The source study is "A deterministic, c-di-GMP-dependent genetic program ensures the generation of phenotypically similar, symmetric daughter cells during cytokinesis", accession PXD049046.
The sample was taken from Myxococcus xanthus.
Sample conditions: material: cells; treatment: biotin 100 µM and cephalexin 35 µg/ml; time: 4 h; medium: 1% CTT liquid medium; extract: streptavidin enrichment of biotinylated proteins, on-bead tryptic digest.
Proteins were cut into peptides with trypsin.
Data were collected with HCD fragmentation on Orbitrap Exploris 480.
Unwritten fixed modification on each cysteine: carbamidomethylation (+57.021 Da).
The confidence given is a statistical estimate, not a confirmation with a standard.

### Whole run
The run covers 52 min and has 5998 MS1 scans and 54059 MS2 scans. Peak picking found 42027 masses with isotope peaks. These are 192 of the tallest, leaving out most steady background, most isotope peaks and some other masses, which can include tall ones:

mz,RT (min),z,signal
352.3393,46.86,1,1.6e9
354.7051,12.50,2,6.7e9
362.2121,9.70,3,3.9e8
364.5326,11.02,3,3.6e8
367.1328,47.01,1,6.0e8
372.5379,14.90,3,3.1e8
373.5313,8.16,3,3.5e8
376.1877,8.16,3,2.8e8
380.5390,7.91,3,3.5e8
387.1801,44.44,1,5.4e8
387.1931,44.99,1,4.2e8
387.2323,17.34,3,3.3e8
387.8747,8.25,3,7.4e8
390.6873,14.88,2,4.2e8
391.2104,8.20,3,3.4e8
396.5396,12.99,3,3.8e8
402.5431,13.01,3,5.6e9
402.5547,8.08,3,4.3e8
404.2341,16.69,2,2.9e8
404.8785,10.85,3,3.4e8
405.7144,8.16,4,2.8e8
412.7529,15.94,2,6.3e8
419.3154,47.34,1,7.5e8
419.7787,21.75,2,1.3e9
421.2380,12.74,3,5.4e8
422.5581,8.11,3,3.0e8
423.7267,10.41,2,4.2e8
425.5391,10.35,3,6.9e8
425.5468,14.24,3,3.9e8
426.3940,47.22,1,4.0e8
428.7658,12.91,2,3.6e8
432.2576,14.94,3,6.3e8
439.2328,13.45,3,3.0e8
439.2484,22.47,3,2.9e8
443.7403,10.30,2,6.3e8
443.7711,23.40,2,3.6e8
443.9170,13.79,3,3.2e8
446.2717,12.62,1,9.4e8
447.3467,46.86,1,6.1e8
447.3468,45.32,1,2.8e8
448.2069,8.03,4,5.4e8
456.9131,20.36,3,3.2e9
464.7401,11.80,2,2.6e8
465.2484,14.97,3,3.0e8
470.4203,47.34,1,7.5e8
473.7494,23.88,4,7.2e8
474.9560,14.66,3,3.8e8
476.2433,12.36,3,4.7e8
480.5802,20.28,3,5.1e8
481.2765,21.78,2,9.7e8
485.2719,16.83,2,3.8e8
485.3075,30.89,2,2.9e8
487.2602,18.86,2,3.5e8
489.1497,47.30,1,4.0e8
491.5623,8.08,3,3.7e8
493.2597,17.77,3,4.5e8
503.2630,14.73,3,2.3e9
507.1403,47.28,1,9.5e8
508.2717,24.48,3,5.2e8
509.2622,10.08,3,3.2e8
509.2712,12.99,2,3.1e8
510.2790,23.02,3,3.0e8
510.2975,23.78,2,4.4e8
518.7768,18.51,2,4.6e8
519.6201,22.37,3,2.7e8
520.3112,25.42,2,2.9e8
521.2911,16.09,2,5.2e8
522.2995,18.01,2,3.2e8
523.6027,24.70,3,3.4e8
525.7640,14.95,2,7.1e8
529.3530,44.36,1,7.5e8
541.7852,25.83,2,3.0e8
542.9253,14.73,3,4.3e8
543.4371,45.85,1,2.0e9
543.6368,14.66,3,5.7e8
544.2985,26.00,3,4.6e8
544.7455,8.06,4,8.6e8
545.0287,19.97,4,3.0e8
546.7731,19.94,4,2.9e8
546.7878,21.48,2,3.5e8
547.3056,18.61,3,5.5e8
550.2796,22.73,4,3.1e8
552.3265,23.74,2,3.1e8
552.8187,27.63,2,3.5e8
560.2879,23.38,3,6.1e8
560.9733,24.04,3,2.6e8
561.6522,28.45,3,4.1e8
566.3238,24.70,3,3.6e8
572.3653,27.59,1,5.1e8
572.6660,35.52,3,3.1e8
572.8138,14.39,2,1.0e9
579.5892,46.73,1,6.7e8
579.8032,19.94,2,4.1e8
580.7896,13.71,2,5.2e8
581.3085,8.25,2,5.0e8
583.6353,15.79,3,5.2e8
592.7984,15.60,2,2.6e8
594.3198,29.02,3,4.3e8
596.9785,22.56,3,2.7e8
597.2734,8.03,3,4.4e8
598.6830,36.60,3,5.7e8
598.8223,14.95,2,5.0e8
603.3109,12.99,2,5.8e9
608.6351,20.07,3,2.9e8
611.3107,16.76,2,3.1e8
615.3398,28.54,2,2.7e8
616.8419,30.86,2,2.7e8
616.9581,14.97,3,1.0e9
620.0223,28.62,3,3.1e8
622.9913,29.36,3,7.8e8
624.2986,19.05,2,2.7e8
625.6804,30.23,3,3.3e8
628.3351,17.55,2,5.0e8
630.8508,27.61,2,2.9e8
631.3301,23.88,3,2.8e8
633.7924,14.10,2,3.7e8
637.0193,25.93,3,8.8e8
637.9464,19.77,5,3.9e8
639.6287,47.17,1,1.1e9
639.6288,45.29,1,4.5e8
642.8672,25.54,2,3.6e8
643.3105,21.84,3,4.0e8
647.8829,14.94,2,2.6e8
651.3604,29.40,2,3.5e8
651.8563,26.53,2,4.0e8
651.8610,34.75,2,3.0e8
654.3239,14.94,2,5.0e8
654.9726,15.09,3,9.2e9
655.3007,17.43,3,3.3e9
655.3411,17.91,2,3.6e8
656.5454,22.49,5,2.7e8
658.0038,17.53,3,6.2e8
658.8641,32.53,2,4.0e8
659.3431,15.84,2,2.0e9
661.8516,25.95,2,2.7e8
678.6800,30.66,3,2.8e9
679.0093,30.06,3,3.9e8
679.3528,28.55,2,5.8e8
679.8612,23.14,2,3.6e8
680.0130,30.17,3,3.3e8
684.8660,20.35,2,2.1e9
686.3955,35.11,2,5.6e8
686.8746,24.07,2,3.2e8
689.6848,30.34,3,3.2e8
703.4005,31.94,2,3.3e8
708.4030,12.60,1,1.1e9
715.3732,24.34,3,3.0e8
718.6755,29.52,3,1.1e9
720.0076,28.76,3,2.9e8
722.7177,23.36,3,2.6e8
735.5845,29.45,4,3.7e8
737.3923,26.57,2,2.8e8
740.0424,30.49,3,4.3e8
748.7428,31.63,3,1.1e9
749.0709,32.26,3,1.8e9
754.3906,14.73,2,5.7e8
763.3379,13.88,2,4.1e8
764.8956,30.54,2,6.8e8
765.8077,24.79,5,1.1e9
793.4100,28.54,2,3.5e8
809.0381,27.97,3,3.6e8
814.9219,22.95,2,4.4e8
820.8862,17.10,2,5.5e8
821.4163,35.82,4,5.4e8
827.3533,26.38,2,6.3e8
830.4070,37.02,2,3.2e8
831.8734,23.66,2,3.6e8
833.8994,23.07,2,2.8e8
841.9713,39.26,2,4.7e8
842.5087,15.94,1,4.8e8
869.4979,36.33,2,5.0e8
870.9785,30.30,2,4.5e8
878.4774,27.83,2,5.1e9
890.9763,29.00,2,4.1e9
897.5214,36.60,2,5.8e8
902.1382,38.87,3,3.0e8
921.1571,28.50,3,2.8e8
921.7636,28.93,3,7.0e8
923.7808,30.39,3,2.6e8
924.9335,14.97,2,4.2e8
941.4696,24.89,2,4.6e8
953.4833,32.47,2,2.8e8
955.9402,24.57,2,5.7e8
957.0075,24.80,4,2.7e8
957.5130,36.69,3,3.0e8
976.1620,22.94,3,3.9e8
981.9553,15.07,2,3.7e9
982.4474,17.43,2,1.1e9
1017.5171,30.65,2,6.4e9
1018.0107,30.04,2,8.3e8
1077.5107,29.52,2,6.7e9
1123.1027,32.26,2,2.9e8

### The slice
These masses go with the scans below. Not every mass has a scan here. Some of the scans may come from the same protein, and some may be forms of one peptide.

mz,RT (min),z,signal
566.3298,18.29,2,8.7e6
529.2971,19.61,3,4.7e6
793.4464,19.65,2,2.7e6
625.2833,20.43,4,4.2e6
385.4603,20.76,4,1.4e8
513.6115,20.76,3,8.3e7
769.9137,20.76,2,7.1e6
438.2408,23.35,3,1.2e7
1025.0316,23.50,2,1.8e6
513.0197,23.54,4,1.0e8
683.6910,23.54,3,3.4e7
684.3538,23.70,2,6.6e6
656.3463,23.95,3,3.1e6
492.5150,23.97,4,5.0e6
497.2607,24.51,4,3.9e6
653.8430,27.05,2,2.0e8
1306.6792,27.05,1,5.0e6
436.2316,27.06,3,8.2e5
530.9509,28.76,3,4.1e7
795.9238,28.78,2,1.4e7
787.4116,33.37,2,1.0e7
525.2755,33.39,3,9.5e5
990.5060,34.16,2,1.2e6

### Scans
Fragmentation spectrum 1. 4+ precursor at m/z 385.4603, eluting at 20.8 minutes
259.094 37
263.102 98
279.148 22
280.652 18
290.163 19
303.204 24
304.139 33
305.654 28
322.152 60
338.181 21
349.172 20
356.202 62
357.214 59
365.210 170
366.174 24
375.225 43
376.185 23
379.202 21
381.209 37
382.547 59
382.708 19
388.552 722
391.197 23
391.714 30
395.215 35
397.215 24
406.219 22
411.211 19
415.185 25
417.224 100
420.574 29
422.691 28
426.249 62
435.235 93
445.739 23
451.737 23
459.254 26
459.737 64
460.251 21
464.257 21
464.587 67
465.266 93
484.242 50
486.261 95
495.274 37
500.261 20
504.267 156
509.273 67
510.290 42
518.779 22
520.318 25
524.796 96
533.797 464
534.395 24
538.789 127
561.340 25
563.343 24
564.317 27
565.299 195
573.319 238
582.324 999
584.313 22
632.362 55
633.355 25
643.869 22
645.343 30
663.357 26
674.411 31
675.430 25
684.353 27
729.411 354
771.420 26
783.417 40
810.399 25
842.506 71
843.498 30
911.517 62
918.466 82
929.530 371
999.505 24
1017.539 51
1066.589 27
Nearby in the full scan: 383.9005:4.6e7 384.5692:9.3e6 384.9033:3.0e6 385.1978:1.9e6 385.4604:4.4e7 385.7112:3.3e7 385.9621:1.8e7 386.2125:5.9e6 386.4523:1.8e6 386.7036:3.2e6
Peptide: FDIPHSLPKEEVK [very high, 99%]
Source protein: Polyhydroxyalkanoic acid system protein (BHS09_20360, A0AA46SHC4)
Assignments: 259.09 = int. EE, 263.10 = b2, 304.14 = int. PHS-H2O, 305.65 = b5^2, 322.15 = int. PHS, 338.18 = int. HSL, 349.17 = b6^2, 356.20 = y9^3, 357.21 = y3-H2O, 365.21 = y6^2, 375.23 = y3, 376.19 = b3, 381.21 = precursor-NH3^4, 388.55 = y10^3, 426.25 = y11^3, 435.24 = int. IPHS, 464.59 = y12^3, 465.27 = y8^2, 484.24 = int. PKEE, 486.26 = y4-H2O, 504.27 = y4, 509.27 = b9-H2O^2, 524.80 = y9-H2O^2, 533.80 = y9^2, 573.32 = y10-H2O^2, 582.32 = y10^2, 632.36 = y5, 729.41 = y6, 810.40 = b7, 842.51 = y7, 911.52 = y8-H2O, 929.53 = y8, 1017.54 = b9-H2O, 1066.59 = y9

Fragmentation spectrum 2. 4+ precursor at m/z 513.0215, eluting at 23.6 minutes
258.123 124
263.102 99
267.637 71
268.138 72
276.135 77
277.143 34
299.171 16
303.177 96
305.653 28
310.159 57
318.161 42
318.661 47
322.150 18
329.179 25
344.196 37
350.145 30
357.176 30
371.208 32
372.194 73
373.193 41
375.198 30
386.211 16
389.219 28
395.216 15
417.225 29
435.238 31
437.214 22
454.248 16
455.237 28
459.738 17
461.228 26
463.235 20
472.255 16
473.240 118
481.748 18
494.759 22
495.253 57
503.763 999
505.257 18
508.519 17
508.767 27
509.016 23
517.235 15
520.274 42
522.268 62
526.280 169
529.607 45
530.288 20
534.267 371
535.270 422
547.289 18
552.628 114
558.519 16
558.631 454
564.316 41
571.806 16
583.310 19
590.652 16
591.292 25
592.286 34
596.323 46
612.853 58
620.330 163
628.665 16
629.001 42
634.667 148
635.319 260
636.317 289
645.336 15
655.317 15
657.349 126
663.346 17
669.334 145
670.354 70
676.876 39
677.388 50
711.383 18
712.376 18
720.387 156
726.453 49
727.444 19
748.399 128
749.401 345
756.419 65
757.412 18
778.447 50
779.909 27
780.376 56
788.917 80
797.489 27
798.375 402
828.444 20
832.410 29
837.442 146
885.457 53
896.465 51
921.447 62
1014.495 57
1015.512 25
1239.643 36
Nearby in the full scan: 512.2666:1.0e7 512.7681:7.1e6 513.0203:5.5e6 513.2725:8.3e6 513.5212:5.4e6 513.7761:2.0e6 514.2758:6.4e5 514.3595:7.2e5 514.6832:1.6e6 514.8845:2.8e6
Relative to scan 1, this peptide measures about 510.24 Da heavier. Shared peaks include scan 1's b2 and b5^2. Moved by the same mass, divided by the ion's charge: that scan's y3 to 885.46 (y5 here), y4 to 1014.50 (y6 here), y6 to 1239.64 (y8 here), y6^2 to 620.33 (y8^2 here), y8^2 to 720.39 (y10^2 here).
Peptide: FDIPHSLPKEEVK(+226.08)QR [high, 90%]
Source protein: Polyhydroxyalkanoic acid system protein (BHS09_20360, A0AA46SHC4)
Assignments: 263.10 = b2, 303.18 = y2, 305.65 = b5^2, 322.15 = int. PHS, 329.18 = y3^2, 435.24 = int. IPHS, 473.24 = b4, 508.52 = precursor-H2O^4, 508.77 = precursor-NH3^4, 509.02 = precursor-NH3^4 iso1, 526.28 = y11^3, 558.63 = y12^3, 571.81 = y7^2, 583.31 = int. PKEEV, 592.29 = b5-H2O, 596.32 = y13^3, 620.33 = y8^2, 634.67 = y14^3, 657.35 = y3, 676.88 = y9^2, 711.38 = y10-H2O^2, 720.39 = y10^2, 756.42 = y4, 779.91 = y11-H2O^2, 788.92 = y11^2, 828.44 = y12-H2O^2, 837.44 = y12^2, 885.46 = y5, 1014.50 = y6, 1239.64 = y8

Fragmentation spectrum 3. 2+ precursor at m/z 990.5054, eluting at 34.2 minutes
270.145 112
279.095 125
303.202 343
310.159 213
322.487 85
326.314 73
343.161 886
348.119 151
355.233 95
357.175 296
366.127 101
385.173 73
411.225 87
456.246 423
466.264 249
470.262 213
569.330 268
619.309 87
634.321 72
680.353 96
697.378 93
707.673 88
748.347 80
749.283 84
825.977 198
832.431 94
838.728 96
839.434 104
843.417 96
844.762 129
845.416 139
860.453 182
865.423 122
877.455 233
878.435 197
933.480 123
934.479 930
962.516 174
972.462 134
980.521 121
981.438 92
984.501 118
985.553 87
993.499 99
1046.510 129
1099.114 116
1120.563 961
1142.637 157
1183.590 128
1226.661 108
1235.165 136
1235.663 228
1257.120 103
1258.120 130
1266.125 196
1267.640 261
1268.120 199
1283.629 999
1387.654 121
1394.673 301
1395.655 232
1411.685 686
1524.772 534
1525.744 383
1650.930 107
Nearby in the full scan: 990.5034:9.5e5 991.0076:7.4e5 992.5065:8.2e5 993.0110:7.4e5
Peptide: VDQLLQYWGGK(+226.08)YGVK [high, 90%]
Source protein: Polyhydroxyalkanoic acid system protein (BHS09_20360, A0AA46SHC4)
Assignments: 303.20 = y3, 343.16 = b3, 355.23 = int. QLL, 357.18 = int. DQL, 456.25 = b4, 466.26 = y4, 470.26 = int. DQLL, 569.33 = b5, 680.35 = b6-NH3, 697.38 = b6, 843.42 = b7-NH3, 860.45 = b7, 877.46 = y6, 934.48 = y7, 1120.56 = y8, 1283.63 = y9, 1394.67 = y10-NH3, 1411.69 = y10, 1524.77 = y11

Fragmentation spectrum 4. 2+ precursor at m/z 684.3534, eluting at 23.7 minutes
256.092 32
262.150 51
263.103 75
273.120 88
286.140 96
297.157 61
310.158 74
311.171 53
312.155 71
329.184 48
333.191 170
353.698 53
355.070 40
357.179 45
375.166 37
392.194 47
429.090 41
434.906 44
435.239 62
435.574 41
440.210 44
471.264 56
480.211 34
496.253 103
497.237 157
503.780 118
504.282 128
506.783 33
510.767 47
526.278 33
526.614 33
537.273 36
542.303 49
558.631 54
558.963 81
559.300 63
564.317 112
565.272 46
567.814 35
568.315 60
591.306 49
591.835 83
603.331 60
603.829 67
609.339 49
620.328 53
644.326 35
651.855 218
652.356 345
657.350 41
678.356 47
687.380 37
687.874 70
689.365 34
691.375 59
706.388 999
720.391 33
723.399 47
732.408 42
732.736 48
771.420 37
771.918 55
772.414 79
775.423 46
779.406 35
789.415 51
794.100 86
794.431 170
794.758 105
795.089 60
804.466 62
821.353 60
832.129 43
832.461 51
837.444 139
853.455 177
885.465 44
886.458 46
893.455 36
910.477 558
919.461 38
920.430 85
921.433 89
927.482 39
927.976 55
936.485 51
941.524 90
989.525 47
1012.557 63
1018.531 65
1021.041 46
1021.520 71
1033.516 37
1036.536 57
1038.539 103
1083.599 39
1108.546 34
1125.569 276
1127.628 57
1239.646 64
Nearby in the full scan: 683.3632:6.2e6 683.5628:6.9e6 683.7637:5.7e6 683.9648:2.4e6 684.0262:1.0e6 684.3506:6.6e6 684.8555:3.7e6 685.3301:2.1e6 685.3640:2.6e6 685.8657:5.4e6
Peptide: ELSQGFPLYASR [very high, 99%]
Source protein: Serine hydroxymethyltransferase (glyA, Q1D345)
Assignments: 262.15 = y2, 273.12 = int. SQG, 311.17 = int. LSQ-H2O, 312.16 = b3-H2O, 329.18 = int. LSQ, 333.19 = y3, 353.70 = y6^2, 440.21 = b4-H2O, 496.25 = y4, 497.24 = b5-H2O, 510.77 = y9-H2O^2, 609.34 = y5, 689.37 = y6-NH3, 706.39 = y6, 853.46 = y7, 893.46 = y8-NH3, 910.48 = y8, 1021.52 = y9-NH3, 1038.54 = y9, 1108.55 = y10-NH3, 1125.57 = y10
Probably mixed in: ADVAAHITGTVWK/2 at m/z 684.86, with 286.14 = b3, 357.18 = b4, 565.27 = b6, 678.36 = b7, 691.38 = y6, 779.41 = b8, 804.47 = y7, 941.52 = y8, 1012.56 = y9, 1083.60 = y10

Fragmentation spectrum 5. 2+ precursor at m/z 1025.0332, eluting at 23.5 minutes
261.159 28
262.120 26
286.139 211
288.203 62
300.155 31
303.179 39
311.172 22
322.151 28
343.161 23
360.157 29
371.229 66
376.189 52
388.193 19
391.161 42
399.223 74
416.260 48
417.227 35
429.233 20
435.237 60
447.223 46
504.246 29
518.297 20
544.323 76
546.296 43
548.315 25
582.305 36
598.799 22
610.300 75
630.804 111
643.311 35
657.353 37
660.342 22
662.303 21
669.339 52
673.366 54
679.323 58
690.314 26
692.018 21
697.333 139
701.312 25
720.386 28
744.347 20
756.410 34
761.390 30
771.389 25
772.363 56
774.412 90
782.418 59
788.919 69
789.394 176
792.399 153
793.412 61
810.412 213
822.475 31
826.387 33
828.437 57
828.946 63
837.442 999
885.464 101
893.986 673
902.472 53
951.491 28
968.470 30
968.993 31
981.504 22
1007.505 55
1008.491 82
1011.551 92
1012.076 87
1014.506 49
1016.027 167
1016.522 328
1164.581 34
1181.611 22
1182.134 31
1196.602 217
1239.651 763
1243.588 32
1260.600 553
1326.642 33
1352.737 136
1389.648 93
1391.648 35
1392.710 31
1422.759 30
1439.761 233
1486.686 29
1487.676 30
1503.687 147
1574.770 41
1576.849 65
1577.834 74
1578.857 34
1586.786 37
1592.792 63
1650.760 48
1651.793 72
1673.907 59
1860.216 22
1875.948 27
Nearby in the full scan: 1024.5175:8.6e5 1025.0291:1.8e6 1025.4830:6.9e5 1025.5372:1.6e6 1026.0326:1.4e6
Same neutral mass as scan 2, in a different charge state and at about the same time. Recurring here: scan 2's y3, y4, y5, y6, y8, y10^2, y11^2 and y12^2.
Peptide: FDIPHSLPKEEVK(+226.08)QR [high, 90%]
Source protein: Polyhydroxyalkanoic acid system protein (BHS09_20360, A0AA46SHC4)
Assignments: 303.18 = y2, 322.15 = int. PHS, 376.19 = b3, 435.24 = int. IPHS, 582.31 = a5, 610.30 = b5, 657.35 = y3, 669.34 = a6, 679.32 = b6-H2O, 697.33 = b6, 720.39 = y10^2, 756.41 = y4, 782.42 = a7, 788.92 = y11^2, 792.40 = b7-H2O, 810.41 = b7, 828.44 = y12-H2O^2, 828.95 = y12-NH3^2, 837.44 = y12^2, 885.46 = y5, 893.99 = y13^2, 951.49 = y14^2, 1014.51 = y6, 1016.03 = precursor-H2O^2, 1016.52 = precursor-NH3^2, 1239.65 = y8, 1352.74 = y9, 1392.71 = b12, 1422.76 = y10-NH3, 1439.76 = y10, 1576.85 = y11, 1673.91 = y12

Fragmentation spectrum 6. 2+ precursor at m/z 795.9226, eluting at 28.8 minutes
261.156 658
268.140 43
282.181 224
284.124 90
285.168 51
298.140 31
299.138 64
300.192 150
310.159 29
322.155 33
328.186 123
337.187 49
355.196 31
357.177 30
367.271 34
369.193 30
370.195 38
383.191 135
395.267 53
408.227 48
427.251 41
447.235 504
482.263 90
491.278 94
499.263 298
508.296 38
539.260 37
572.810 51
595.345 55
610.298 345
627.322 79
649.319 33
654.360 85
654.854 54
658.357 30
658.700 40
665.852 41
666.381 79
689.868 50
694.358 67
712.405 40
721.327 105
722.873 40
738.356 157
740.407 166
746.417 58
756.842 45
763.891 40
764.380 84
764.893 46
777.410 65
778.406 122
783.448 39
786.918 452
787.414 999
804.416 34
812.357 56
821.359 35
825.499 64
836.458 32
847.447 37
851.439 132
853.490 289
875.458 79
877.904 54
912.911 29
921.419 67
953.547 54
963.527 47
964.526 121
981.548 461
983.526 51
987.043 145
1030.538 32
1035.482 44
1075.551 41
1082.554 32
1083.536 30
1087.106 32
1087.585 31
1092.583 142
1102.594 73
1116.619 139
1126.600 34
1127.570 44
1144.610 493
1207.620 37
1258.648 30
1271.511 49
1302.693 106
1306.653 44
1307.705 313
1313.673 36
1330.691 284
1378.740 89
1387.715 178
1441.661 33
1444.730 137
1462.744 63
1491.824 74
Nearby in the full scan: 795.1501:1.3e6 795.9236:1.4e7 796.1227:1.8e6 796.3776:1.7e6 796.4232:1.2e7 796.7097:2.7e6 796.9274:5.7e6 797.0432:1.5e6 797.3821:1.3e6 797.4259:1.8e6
Peptide: QRVDQLLQYWGGK [very high, 99%]
Source protein: Polyhydroxyalkanoic acid system protein (BHS09_20360, A0AA46SHC4)
Assignments: 261.16 = y3, 268.14 = b2-NH3, 285.17 = b2, 357.18 = int. DQL, 427.25 = b7^2, 447.24 = y4, 491.28 = b8^2, 499.26 = b4, 572.81 = b9^2, 610.30 = y5, 627.32 = b5, 665.85 = b10^2, 694.36 = b11^2, 721.33 = y6-NH3, 722.87 = b12^2, 738.36 = y6, 740.41 = b6, 786.92 = precursor-H2O^2, 787.41 = precursor-NH3^2, 825.50 = a7, 836.46 = b7-NH3, 851.44 = y7, 853.49 = b7, 953.55 = a8, 964.53 = y8, 981.55 = b8, 1075.55 = y9-NH3, 1092.58 = y9, 1116.62 = a9, 1126.60 = b9-H2O, 1144.61 = b9, 1207.62 = y10, 1302.69 = a10, 1313.67 = b10-NH3, 1330.69 = b10, 1387.72 = b11, 1444.73 = b12
Probably mixed in: LVSIPADVVLAPQVEAPRQPTGK/3 at m/z 795.79, with 300.19 = b3, 783.45 = y7, 983.53 = y9, 1307.71 = y12, 1378.74 = y13, 1491.82 = y14

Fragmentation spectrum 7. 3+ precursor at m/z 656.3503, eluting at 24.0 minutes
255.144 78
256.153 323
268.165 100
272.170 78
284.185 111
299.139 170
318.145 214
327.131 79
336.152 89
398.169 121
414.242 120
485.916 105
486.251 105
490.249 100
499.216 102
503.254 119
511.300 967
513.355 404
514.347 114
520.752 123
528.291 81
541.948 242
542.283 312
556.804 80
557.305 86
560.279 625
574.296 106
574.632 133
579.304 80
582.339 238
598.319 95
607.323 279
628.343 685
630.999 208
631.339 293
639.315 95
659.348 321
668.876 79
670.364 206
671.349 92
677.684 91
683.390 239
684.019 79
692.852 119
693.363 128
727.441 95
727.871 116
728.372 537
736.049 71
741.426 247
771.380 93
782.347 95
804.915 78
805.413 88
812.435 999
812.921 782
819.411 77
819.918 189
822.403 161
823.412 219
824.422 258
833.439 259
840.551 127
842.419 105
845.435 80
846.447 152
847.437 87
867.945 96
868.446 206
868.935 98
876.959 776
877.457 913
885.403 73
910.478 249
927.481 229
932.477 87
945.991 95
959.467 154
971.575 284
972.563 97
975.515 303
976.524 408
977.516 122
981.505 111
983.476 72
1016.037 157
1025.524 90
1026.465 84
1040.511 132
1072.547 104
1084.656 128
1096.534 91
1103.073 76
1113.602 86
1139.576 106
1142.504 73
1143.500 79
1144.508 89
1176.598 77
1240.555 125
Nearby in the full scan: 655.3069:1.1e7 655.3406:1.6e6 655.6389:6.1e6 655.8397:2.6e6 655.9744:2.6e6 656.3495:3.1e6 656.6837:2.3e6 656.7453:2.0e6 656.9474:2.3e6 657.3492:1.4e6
Peptide: LTSGGTDNHLMLVDLRPK [high, 90%]
Source protein: Serine hydroxymethyltransferase (glyA, Q1D345)
Assignments: 513.36 = y4, 727.44 = y6, 804.92 = y14^2, 805.41 = y14^2 iso1, 824.42 = y15-H2O^2, 833.44 = y15^2, 867.95 = y16-H2O^2, 868.45 = y16-NH3^2, 876.96 = y16^2, 877.46 = y16^2 iso1, 927.48 = y17^2, 971.58 = y8, 1084.66 = y9

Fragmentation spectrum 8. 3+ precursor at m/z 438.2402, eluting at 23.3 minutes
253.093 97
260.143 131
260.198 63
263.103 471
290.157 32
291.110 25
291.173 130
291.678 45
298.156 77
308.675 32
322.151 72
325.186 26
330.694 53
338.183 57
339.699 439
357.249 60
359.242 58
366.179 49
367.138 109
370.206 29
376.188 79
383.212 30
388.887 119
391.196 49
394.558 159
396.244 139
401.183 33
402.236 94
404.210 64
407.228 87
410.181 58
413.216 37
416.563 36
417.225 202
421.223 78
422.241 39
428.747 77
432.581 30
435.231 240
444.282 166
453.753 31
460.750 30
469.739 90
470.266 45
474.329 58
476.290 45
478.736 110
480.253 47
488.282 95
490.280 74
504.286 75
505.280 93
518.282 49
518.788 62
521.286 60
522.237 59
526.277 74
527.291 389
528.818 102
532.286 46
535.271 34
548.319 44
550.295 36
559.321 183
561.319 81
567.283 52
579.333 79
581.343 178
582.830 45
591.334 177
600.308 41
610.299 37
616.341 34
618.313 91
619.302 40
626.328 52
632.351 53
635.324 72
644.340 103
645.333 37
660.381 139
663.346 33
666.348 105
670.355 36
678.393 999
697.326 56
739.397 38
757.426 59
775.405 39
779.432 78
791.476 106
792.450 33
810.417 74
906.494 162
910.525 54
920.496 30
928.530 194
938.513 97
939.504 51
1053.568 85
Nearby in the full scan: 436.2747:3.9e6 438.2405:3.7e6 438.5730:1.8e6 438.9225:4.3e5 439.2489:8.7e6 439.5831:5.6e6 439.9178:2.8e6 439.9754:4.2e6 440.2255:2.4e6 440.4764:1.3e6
Peptide: MKFDIPHSLPK [very high, 99%]
Source protein: Polyhydroxyalkanoic acid system protein (BHS09_20360, A0AA46SHC4)
Assignments: 260.14 = b2, 263.10 = int. FD, 291.17 = y5^2, 322.15 = int. PHS, 330.69 = y6-H2O^2, 338.18 = int. HSL, 339.70 = y6^2, 357.25 = y3, 376.19 = int. FDI, 391.20 = int. KFD, 394.56 = y10^3, 396.24 = y7^2, 435.23 = int. IPHS, 444.28 = y4, 453.75 = y8^2, 469.74 = b8-H2O^2, 478.74 = b8^2, 518.28 = y9-H2O^2, 518.79 = y9-H2O^2 iso1, 522.24 = b4, 526.28 = b9-H2O^2, 527.29 = y9^2, 532.29 = int. PHSLP, 535.27 = b9^2, 581.34 = y5, 582.83 = y10-NH3^2, 591.33 = y10^2, 635.32 = b5, 660.38 = y6-H2O, 678.39 = y6, 791.48 = y7, 906.49 = y8, 1053.57 = y9

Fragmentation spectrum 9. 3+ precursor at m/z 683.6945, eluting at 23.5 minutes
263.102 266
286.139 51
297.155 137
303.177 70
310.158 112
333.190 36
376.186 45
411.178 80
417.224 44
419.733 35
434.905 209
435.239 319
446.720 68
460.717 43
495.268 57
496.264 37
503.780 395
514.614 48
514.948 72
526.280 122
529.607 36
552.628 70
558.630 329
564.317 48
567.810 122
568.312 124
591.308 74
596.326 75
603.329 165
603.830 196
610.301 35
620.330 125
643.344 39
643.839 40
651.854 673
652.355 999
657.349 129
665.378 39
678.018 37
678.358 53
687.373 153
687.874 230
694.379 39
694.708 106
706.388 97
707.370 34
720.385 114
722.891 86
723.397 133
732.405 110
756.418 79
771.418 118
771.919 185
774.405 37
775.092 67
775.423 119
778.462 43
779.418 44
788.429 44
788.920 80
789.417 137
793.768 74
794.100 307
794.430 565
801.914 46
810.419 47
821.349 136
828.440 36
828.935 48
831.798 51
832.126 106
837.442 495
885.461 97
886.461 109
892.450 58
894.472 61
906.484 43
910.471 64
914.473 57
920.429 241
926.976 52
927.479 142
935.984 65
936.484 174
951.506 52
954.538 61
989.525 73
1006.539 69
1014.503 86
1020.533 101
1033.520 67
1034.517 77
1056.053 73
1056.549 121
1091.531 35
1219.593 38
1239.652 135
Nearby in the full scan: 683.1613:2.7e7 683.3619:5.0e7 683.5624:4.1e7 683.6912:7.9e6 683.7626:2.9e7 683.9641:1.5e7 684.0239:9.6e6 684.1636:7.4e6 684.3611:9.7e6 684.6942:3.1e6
Same neutral mass as scan 2, in a different charge state and at about the same time. Shared peaks include scan 2's y6, y8, y8^2, y10^2, y11^2, y12^2, y12^3 and y13^3.
Peptide: FDIPHSLPKEEVK(+226.08)QR [high, 90%]
Source protein: Polyhydroxyalkanoic acid system protein (BHS09_20360, A0AA46SHC4)
Assignments: 263.10 = b2, 303.18 = y2, 376.19 = b3, 558.63 = y12^3, 596.33 = y13^3, 610.30 = b5, 620.33 = y8^2, 657.35 = y3, 678.02 = precursor-NH3^3, 678.36 = precursor-NH3^3 iso1, 720.39 = y10^2, 756.42 = y4, 788.92 = y11^2, 789.42 = y11^2 iso1, 810.42 = b7, 828.44 = y12-H2O^2, 828.94 = y12-NH3^2, 837.44 = y12^2, 885.46 = y5, 886.46 = y5 iso1, 951.51 = y14^2, 1014.50 = y6, 1239.65 = y8

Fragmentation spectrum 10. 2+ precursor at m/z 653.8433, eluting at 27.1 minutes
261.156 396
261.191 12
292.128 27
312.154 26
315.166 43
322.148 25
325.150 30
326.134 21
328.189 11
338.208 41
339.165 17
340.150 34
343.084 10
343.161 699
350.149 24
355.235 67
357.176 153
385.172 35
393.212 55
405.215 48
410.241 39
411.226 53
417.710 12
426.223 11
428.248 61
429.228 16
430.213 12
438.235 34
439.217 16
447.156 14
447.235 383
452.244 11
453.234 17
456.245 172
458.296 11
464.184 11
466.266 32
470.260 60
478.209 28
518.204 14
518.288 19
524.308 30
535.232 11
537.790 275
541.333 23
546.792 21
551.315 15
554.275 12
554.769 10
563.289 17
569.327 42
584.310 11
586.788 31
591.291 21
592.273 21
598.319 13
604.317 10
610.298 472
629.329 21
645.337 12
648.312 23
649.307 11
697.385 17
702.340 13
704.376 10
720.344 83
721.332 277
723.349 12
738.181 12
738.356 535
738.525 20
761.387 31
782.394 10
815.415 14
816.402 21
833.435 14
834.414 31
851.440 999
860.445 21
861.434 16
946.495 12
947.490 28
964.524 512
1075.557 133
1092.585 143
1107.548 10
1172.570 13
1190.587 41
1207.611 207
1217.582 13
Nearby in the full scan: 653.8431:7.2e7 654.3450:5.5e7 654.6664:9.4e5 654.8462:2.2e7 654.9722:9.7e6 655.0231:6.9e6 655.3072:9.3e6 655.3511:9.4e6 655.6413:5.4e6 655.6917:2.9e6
Relative to scan 6, this peptide measures about 284.16 Da lighter. Shared peaks include that scan's y3, y4, y5, y6, y7, y8, y9 and y10. Shifted by that mass: scan 6's b5 to 343.16 (b3 here), b6 to 456.25 (b4 here), b7 to 569.33 (b5 here), b8 to 697.39 (b6 here), b9 to 860.45 (b7 here).
Peptide: VDQLLQYWGGK [very high, 99%]
Source protein: Polyhydroxyalkanoic acid system protein (BHS09_20360, A0AA46SHC4)
Assignments: 261.16 = y3, 292.13 = int. QY, 315.17 = a3, 325.15 = b3-H2O, 326.13 = b3-NH3, 343.16 = b3, 350.15 = int. YW, 355.24 = int. QLL, 357.18 = int. DQL, 405.22 = int. LQY, 417.71 = y7-NH3^2, 426.22 = y7^2, 428.25 = a4, 430.21 = y4-NH3, 438.24 = b4-H2O, 439.22 = b4-NH3, 447.24 = y4, 456.25 = b4, 470.26 = int. DQLL, 478.21 = int. QYW, 535.23 = int. QYWG, 541.33 = a5, 546.79 = y9^2, 551.32 = b5-H2O, 569.33 = b5, 591.29 = int. LQYW, 610.30 = y5, 645.34 = precursor-NH3^2, 697.39 = b6, 721.33 = y6-NH3, 738.36 = y6, 834.41 = y7-NH3, 851.44 = y7, 860.45 = b7, 947.49 = y8-NH3, 964.52 = y8, 1075.56 = y9-NH3, 1092.59 = y9, 1190.59 = y10-NH3, 1207.61 = y10

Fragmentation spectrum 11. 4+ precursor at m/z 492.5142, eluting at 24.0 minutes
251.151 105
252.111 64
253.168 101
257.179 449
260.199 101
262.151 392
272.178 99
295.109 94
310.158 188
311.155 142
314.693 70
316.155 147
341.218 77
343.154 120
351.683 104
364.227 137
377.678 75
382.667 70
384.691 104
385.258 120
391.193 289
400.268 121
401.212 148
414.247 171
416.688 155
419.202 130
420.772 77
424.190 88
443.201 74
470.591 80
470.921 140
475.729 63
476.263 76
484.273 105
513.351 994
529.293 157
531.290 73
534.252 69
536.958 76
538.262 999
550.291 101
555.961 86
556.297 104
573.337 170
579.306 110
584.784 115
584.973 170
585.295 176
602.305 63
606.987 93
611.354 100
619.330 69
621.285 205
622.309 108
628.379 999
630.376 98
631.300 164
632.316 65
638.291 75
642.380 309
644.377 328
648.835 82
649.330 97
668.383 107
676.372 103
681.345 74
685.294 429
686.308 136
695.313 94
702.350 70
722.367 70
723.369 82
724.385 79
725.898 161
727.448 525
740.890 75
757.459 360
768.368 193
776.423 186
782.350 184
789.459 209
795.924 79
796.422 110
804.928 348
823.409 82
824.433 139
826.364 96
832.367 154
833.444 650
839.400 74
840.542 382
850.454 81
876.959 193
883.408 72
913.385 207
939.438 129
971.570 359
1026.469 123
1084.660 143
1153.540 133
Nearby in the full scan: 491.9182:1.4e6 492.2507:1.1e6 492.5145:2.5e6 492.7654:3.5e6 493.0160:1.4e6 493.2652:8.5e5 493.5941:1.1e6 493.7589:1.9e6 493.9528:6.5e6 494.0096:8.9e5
Same neutral mass as scan 7, at another charge and at about the same time. Recurring here: that scan's y4, y6, y8, y9, y14^2, y15^2 and y16^2.
Peptide: LTSGGTDNHLMLVDLRPK [very high, 99%]
Source protein: Serine hydroxymethyltransferase (glyA, Q1D345)
Assignments: 257.18 = y4^2, 314.69 = y5^2, 364.23 = y6^2, 400.27 = y3, 420.77 = y7^2, 484.27 = y12^3, 513.35 = y4, 536.96 = y14^3, 555.96 = y15^3, 556.30 = y15^3 iso1, 584.97 = y16^3, 611.35 = y10^2, 628.38 = y5, 668.38 = y11^2, 725.90 = y12^2, 727.45 = y6, 776.42 = y13^2, 795.92 = y14-H2O^2, 796.42 = y14-NH3^2, 804.93 = y14^2, 824.43 = y15-H2O^2, 833.44 = y15^2, 840.54 = y7, 876.96 = y16^2, 971.57 = y8, 1084.66 = y9

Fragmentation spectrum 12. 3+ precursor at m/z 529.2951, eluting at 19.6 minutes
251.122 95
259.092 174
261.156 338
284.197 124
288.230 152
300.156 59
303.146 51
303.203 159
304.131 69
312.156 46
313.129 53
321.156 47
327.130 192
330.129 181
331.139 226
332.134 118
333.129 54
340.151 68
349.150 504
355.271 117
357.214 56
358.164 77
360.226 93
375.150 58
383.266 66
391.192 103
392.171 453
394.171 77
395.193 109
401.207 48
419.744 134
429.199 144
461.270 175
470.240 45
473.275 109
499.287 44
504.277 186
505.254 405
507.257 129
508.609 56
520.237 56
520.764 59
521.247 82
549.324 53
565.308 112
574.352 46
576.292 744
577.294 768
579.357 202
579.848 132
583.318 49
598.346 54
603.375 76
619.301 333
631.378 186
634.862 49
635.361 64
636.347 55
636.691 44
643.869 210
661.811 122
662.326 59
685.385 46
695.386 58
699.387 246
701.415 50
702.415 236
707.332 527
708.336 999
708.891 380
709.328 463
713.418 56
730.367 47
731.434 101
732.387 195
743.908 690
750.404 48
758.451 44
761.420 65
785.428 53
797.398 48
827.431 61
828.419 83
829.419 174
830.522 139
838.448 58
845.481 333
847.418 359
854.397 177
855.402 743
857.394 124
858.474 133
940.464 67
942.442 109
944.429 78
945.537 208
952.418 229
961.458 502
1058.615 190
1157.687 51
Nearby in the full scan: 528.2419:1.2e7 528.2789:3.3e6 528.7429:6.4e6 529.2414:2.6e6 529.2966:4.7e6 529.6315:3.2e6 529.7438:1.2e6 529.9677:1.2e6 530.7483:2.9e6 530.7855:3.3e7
Peptide: VAEEVLDKAGITVNK [high, 90%]
Source protein: Serine hydroxymethyltransferase (glyA, Q1D345)
Assignments: 261.16 = y2, 300.16 = b3, 330.13 = int. AEE, 340.15 = int. EEV-H2O, 357.21 = int. LDK, 358.16 = int. EEV, 360.23 = y3, 429.20 = b4, 461.27 = y4, 473.28 = y9^2, 574.35 = y5, 579.36 = y11^2, 631.38 = y6, 634.86 = y12-H2O^2, 635.36 = y12-NH3^2, 643.87 = y12^2, 685.39 = y7-NH3, 699.39 = y13-H2O^2, 702.42 = y7, 743.91 = y14^2, 830.52 = y8, 945.54 = y9, 1058.62 = y10, 1157.69 = y11
Probably mixed in: NSFMALGCR/2 at m/z 528.24, with 349.15 = b3, 392.17 = y3, 505.25 = y4, 576.29 = y5, 707.33 = y6, 854.40 = y7

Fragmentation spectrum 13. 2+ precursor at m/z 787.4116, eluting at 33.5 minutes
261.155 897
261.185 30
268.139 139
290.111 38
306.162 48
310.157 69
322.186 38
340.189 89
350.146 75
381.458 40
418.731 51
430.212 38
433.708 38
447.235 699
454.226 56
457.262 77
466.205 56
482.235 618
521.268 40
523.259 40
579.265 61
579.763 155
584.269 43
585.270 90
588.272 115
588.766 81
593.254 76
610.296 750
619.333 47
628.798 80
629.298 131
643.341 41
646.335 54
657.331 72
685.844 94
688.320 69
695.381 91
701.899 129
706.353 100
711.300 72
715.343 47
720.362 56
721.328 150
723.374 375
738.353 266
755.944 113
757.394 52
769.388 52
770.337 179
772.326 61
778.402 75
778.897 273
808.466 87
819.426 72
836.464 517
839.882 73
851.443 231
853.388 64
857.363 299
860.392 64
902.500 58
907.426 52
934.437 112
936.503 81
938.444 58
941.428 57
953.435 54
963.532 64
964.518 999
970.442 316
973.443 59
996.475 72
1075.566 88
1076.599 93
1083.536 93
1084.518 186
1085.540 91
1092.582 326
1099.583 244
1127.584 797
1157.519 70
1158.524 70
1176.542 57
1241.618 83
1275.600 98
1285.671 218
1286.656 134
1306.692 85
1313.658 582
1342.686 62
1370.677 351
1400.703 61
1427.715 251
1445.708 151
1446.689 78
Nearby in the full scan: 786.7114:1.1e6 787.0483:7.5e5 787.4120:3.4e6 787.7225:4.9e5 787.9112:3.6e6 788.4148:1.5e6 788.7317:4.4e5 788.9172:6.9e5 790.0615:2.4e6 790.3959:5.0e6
Relative to scan 6, the neutral mass is about 17.02 Da lighter. Shared peaks include scan 6's y3, y4, y6, y7 and y9. Shifted by that mass: that scan's b2 to 268.14, b4 to 482.24, b5 to 610.30, b6 to 723.37, b7 to 836.46.
Peptide: (-17.03)-QRVDQLLQYWGGK [very high, 99%]
Source protein: Polyhydroxyalkanoic acid system protein (BHS09_20360, A0AA46SHC4)
Assignments: 261.16 = y3, 268.14 = b2, 418.73 = b7^2, 430.21 = y4-NH3, 447.24 = y4, 482.24 = b4, 610.30 = b5, 657.33 = b10^2, 685.84 = b11^2, 695.38 = a6, 706.35 = b6-NH3, 721.33 = y6-NH3, 723.37 = b6, 738.35 = y6, 778.40 = precursor-H2O^2, 778.90 = precursor-NH3^2, 808.47 = a7, 819.43 = b7-NH3, 836.46 = b7, 851.44 = y7, 964.52 = b8, 1075.57 = y9-NH3, 1092.58 = y9, 1099.58 = a9, 1127.58 = b9, 1285.67 = a10, 1306.69 = y11, 1313.66 = b10, 1342.69 = a11, 1370.68 = b11, 1427.72 = b12
Probably mixed in: YADQDKVNPGSVILSGEMMFR/3 at m/z 786.38, with 322.19 = y2, 584.27 = y4, 857.36 = y7, 970.44 = y8, 1083.54 = y9

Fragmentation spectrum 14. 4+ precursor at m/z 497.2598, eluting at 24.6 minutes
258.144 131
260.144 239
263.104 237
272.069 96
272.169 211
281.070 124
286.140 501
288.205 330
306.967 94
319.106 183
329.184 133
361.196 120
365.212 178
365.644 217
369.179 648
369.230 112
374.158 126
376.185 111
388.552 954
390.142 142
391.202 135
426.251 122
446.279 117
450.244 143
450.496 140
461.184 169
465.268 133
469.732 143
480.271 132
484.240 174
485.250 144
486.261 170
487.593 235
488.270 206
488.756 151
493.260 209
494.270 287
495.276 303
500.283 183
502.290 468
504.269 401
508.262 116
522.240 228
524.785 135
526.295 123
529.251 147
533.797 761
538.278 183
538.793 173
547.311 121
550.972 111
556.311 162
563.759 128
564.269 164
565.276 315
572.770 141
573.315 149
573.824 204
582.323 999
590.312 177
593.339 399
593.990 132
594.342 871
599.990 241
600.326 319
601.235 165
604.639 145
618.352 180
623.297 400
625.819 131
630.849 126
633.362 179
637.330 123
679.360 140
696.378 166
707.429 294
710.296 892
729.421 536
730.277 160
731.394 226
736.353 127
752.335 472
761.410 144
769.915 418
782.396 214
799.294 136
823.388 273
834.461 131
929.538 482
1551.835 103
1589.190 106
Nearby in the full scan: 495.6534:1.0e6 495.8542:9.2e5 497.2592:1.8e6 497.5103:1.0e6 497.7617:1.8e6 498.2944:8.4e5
Against scan 1, the neutral mass is about 447.20 Da heavier. Shared peaks include scan 1's y6, y6^2, y8, y8^2, y9^2, y10^2, y10^3 and y11^3. Moved by the same mass, divided by the ion's charge: that scan's b2 to 710.30 (b6 here), b3 to 823.39 (b7 here), b5^2 to 529.25 (b9^2 here), b6^2 to 572.77 (b10^2 here).
Peptide: GMMKFDIPHSLPKEEVK [very high, 99%]
Source protein: Polyhydroxyalkanoic acid system protein (BHS09_20360, A0AA46SHC4)
Assignments: 365.21 = y6^2, 376.19 = int. FDI, 388.55 = y10^3, 426.25 = y11^3, 450.24 = y15^4, 450.50 = y15^4 iso1, 465.27 = y8^2, 484.24 = int. PKEE, 486.26 = y4-H2O, 504.27 = y4, 522.24 = int. MKFD, 524.79 = y9-H2O^2, 529.25 = b9^2, 533.80 = y9^2, 556.31 = y14^3, 563.76 = b10-H2O^2, 572.77 = b10^2, 573.32 = y10-H2O^2, 582.32 = y10^2, 599.99 = y15^3, 600.33 = y15^3 iso1, 696.38 = y12^2, 710.30 = b6, 729.42 = y6, 761.41 = y13-NH3^2, 769.92 = y13^2, 823.39 = b7, 929.54 = y8

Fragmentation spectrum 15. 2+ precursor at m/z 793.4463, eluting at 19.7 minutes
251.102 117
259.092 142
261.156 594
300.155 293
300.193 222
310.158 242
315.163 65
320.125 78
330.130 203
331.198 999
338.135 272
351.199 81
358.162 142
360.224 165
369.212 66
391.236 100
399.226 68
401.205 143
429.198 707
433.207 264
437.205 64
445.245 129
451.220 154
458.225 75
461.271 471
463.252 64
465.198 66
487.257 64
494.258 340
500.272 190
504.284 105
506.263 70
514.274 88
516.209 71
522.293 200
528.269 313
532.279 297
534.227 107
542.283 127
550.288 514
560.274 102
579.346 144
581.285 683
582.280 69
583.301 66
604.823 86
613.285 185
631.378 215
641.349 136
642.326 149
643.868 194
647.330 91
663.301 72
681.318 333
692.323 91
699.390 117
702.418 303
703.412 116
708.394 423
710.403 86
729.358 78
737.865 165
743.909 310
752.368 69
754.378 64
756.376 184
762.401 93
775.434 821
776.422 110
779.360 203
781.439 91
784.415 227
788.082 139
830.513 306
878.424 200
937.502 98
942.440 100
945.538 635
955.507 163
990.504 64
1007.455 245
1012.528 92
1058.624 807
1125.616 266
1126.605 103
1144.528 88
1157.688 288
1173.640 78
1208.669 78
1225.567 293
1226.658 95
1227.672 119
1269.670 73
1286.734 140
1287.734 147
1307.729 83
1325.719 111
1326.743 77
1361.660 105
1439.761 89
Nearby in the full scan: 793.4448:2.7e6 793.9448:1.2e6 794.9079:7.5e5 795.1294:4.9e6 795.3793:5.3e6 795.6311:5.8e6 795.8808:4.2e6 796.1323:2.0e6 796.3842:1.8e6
Same neutral mass as scan 12, at another charge and at about the same time. Shared peaks include that scan's y7, y8, y9, y10, y11, y11^2, y12^2 and y14^2.
Peptide: VAEEVLDKAGITVNK [very high, 99%]
Source protein: Serine hydroxymethyltransferase (glyA, Q1D345)
Assignments: 259.09 = int. EE, 261.16 = y2, 300.16 = b3, 315.16 = int. DKA, 330.13 = int. AEE, 358.16 = int. EEV, 360.22 = y3, 401.21 = a4, 429.20 = b4, 461.27 = y4, 500.27 = a5, 528.27 = b5, 579.35 = y11^2, 604.82 = b12-H2O^2, 631.38 = y6, 641.35 = b6, 643.87 = y12^2, 699.39 = y13-H2O^2, 702.42 = y7, 708.39 = y13^2, 743.91 = y14^2, 756.38 = b7, 830.51 = y8, 937.50 = b9-H2O, 945.54 = y9, 955.51 = b9, 1012.53 = b10, 1058.62 = y10, 1125.62 = b11, 1157.69 = y11, 1208.67 = b12-H2O, 1226.66 = b12, 1227.67 = b12 iso1, 1286.73 = y12, 1287.73 = y12 iso1, 1307.73 = b13-H2O, 1325.72 = b13, 1439.76 = b14

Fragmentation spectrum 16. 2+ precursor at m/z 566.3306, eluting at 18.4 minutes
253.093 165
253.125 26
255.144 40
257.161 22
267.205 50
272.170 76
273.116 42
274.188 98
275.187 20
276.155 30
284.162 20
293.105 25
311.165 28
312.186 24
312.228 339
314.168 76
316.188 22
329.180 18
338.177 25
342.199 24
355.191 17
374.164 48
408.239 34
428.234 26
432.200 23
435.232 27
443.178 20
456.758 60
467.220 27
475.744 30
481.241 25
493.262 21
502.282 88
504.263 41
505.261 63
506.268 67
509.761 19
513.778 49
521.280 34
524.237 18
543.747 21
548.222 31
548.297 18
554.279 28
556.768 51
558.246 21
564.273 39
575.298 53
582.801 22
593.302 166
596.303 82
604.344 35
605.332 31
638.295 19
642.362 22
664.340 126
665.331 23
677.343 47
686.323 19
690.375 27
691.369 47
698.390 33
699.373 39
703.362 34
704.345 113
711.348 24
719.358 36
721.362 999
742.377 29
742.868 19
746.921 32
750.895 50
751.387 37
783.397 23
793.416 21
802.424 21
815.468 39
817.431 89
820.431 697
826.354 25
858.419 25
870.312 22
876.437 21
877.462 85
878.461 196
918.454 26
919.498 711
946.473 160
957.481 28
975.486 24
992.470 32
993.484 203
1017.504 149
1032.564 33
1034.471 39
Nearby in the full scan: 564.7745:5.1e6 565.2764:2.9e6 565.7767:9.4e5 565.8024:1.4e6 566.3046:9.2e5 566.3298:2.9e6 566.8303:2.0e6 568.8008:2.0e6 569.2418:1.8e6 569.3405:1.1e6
Peptide: VIVVGASAYPR [very high, 99%]
Source protein: Serine hydroxymethyltransferase (glyA, Q1D345)
Assignments: 255.14 = y2-NH3, 272.17 = y2, 312.23 = b3, 435.23 = y3, 506.27 = y4, 575.30 = y5-H2O, 593.30 = y5, 664.34 = y6, 721.36 = y7, 802.42 = y8-H2O, 820.43 = y8, 919.50 = y9
Probably mixed in: IAEIEADLEK/2 at m/z 565.80, with 276.16 = y2, 314.17 = b3, 504.26 = y4, 704.35 = y6, 817.43 = y7, 946.47 = y8, 1017.50 = y9

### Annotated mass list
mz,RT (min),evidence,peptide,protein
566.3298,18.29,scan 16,VIVVGASAYPR,glyA
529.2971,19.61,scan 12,VAEEVLDKAGITVNK,glyA
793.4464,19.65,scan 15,VAEEVLDKAGITVNK,glyA
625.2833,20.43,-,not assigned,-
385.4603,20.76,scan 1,FDIPHSLPKEEVK,Polyhydroxyalkanoic acid system protein (A0AA46SHC4)
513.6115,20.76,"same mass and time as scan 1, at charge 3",FDIPHSLPKEEVK,Polyhydroxyalkanoic acid system protein (A0AA46SHC4)
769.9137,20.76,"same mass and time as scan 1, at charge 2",FDIPHSLPKEEVK,Polyhydroxyalkanoic acid system protein (A0AA46SHC4)
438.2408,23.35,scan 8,MKFDIPHSLPK,Polyhydroxyalkanoic acid system protein (A0AA46SHC4)
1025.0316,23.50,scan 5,FDIPHSLPKEEVK(+226.08)QR,Polyhydroxyalkanoic acid system protein (A0AA46SHC4)
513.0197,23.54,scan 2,FDIPHSLPKEEVK(+226.08)QR,Polyhydroxyalkanoic acid system protein (A0AA46SHC4)
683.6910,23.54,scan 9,FDIPHSLPKEEVK(+226.08)QR,Polyhydroxyalkanoic acid system protein (A0AA46SHC4)
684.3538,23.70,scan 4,ELSQGFPLYASR,glyA
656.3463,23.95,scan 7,LTSGGTDNHLMLVDLRPK,glyA
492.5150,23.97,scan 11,LTSGGTDNHLMLVDLRPK,glyA
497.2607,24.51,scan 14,GMMKFDIPHSLPKEEVK,Polyhydroxyalkanoic acid system protein (A0AA46SHC4)
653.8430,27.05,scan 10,VDQLLQYWGGK,Polyhydroxyalkanoic acid system protein (A0AA46SHC4)
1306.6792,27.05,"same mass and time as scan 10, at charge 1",VDQLLQYWGGK,Polyhydroxyalkanoic acid system protein (A0AA46SHC4)
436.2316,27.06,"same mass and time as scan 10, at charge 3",VDQLLQYWGGK,Polyhydroxyalkanoic acid system protein (A0AA46SHC4)
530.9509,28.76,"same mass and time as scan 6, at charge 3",QRVDQLLQYWGGK,Polyhydroxyalkanoic acid system protein (A0AA46SHC4)
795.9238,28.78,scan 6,QRVDQLLQYWGGK,Polyhydroxyalkanoic acid system protein (A0AA46SHC4)
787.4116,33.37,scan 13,(-17.03)-QRVDQLLQYWGGK,Polyhydroxyalkanoic acid system protein (A0AA46SHC4)
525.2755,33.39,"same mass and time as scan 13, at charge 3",(-17.03)-QRVDQLLQYWGGK,Polyhydroxyalkanoic acid system protein (A0AA46SHC4)
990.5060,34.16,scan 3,VDQLLQYWGGK(+226.08)YGVK,Polyhydroxyalkanoic acid system protein (A0AA46SHC4)

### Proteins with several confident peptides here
- Scans 1, 2, 3, 5, 6, 8, 9, 10, 13 and 14: 7 peptides of Polyhydroxyalkanoic acid system protein (BHS09_20360, A0AA46SHC4). These scans cover residues 2-35 of its 106 residues.
- Scans 4, 7, 11, 12, 15 and 16: 4 peptides of Serine hydroxymethyltransferase (glyA, Q1D345). These scans cover residues 169-179, 306-323, 329-343 and 405-416 of its 418 residues.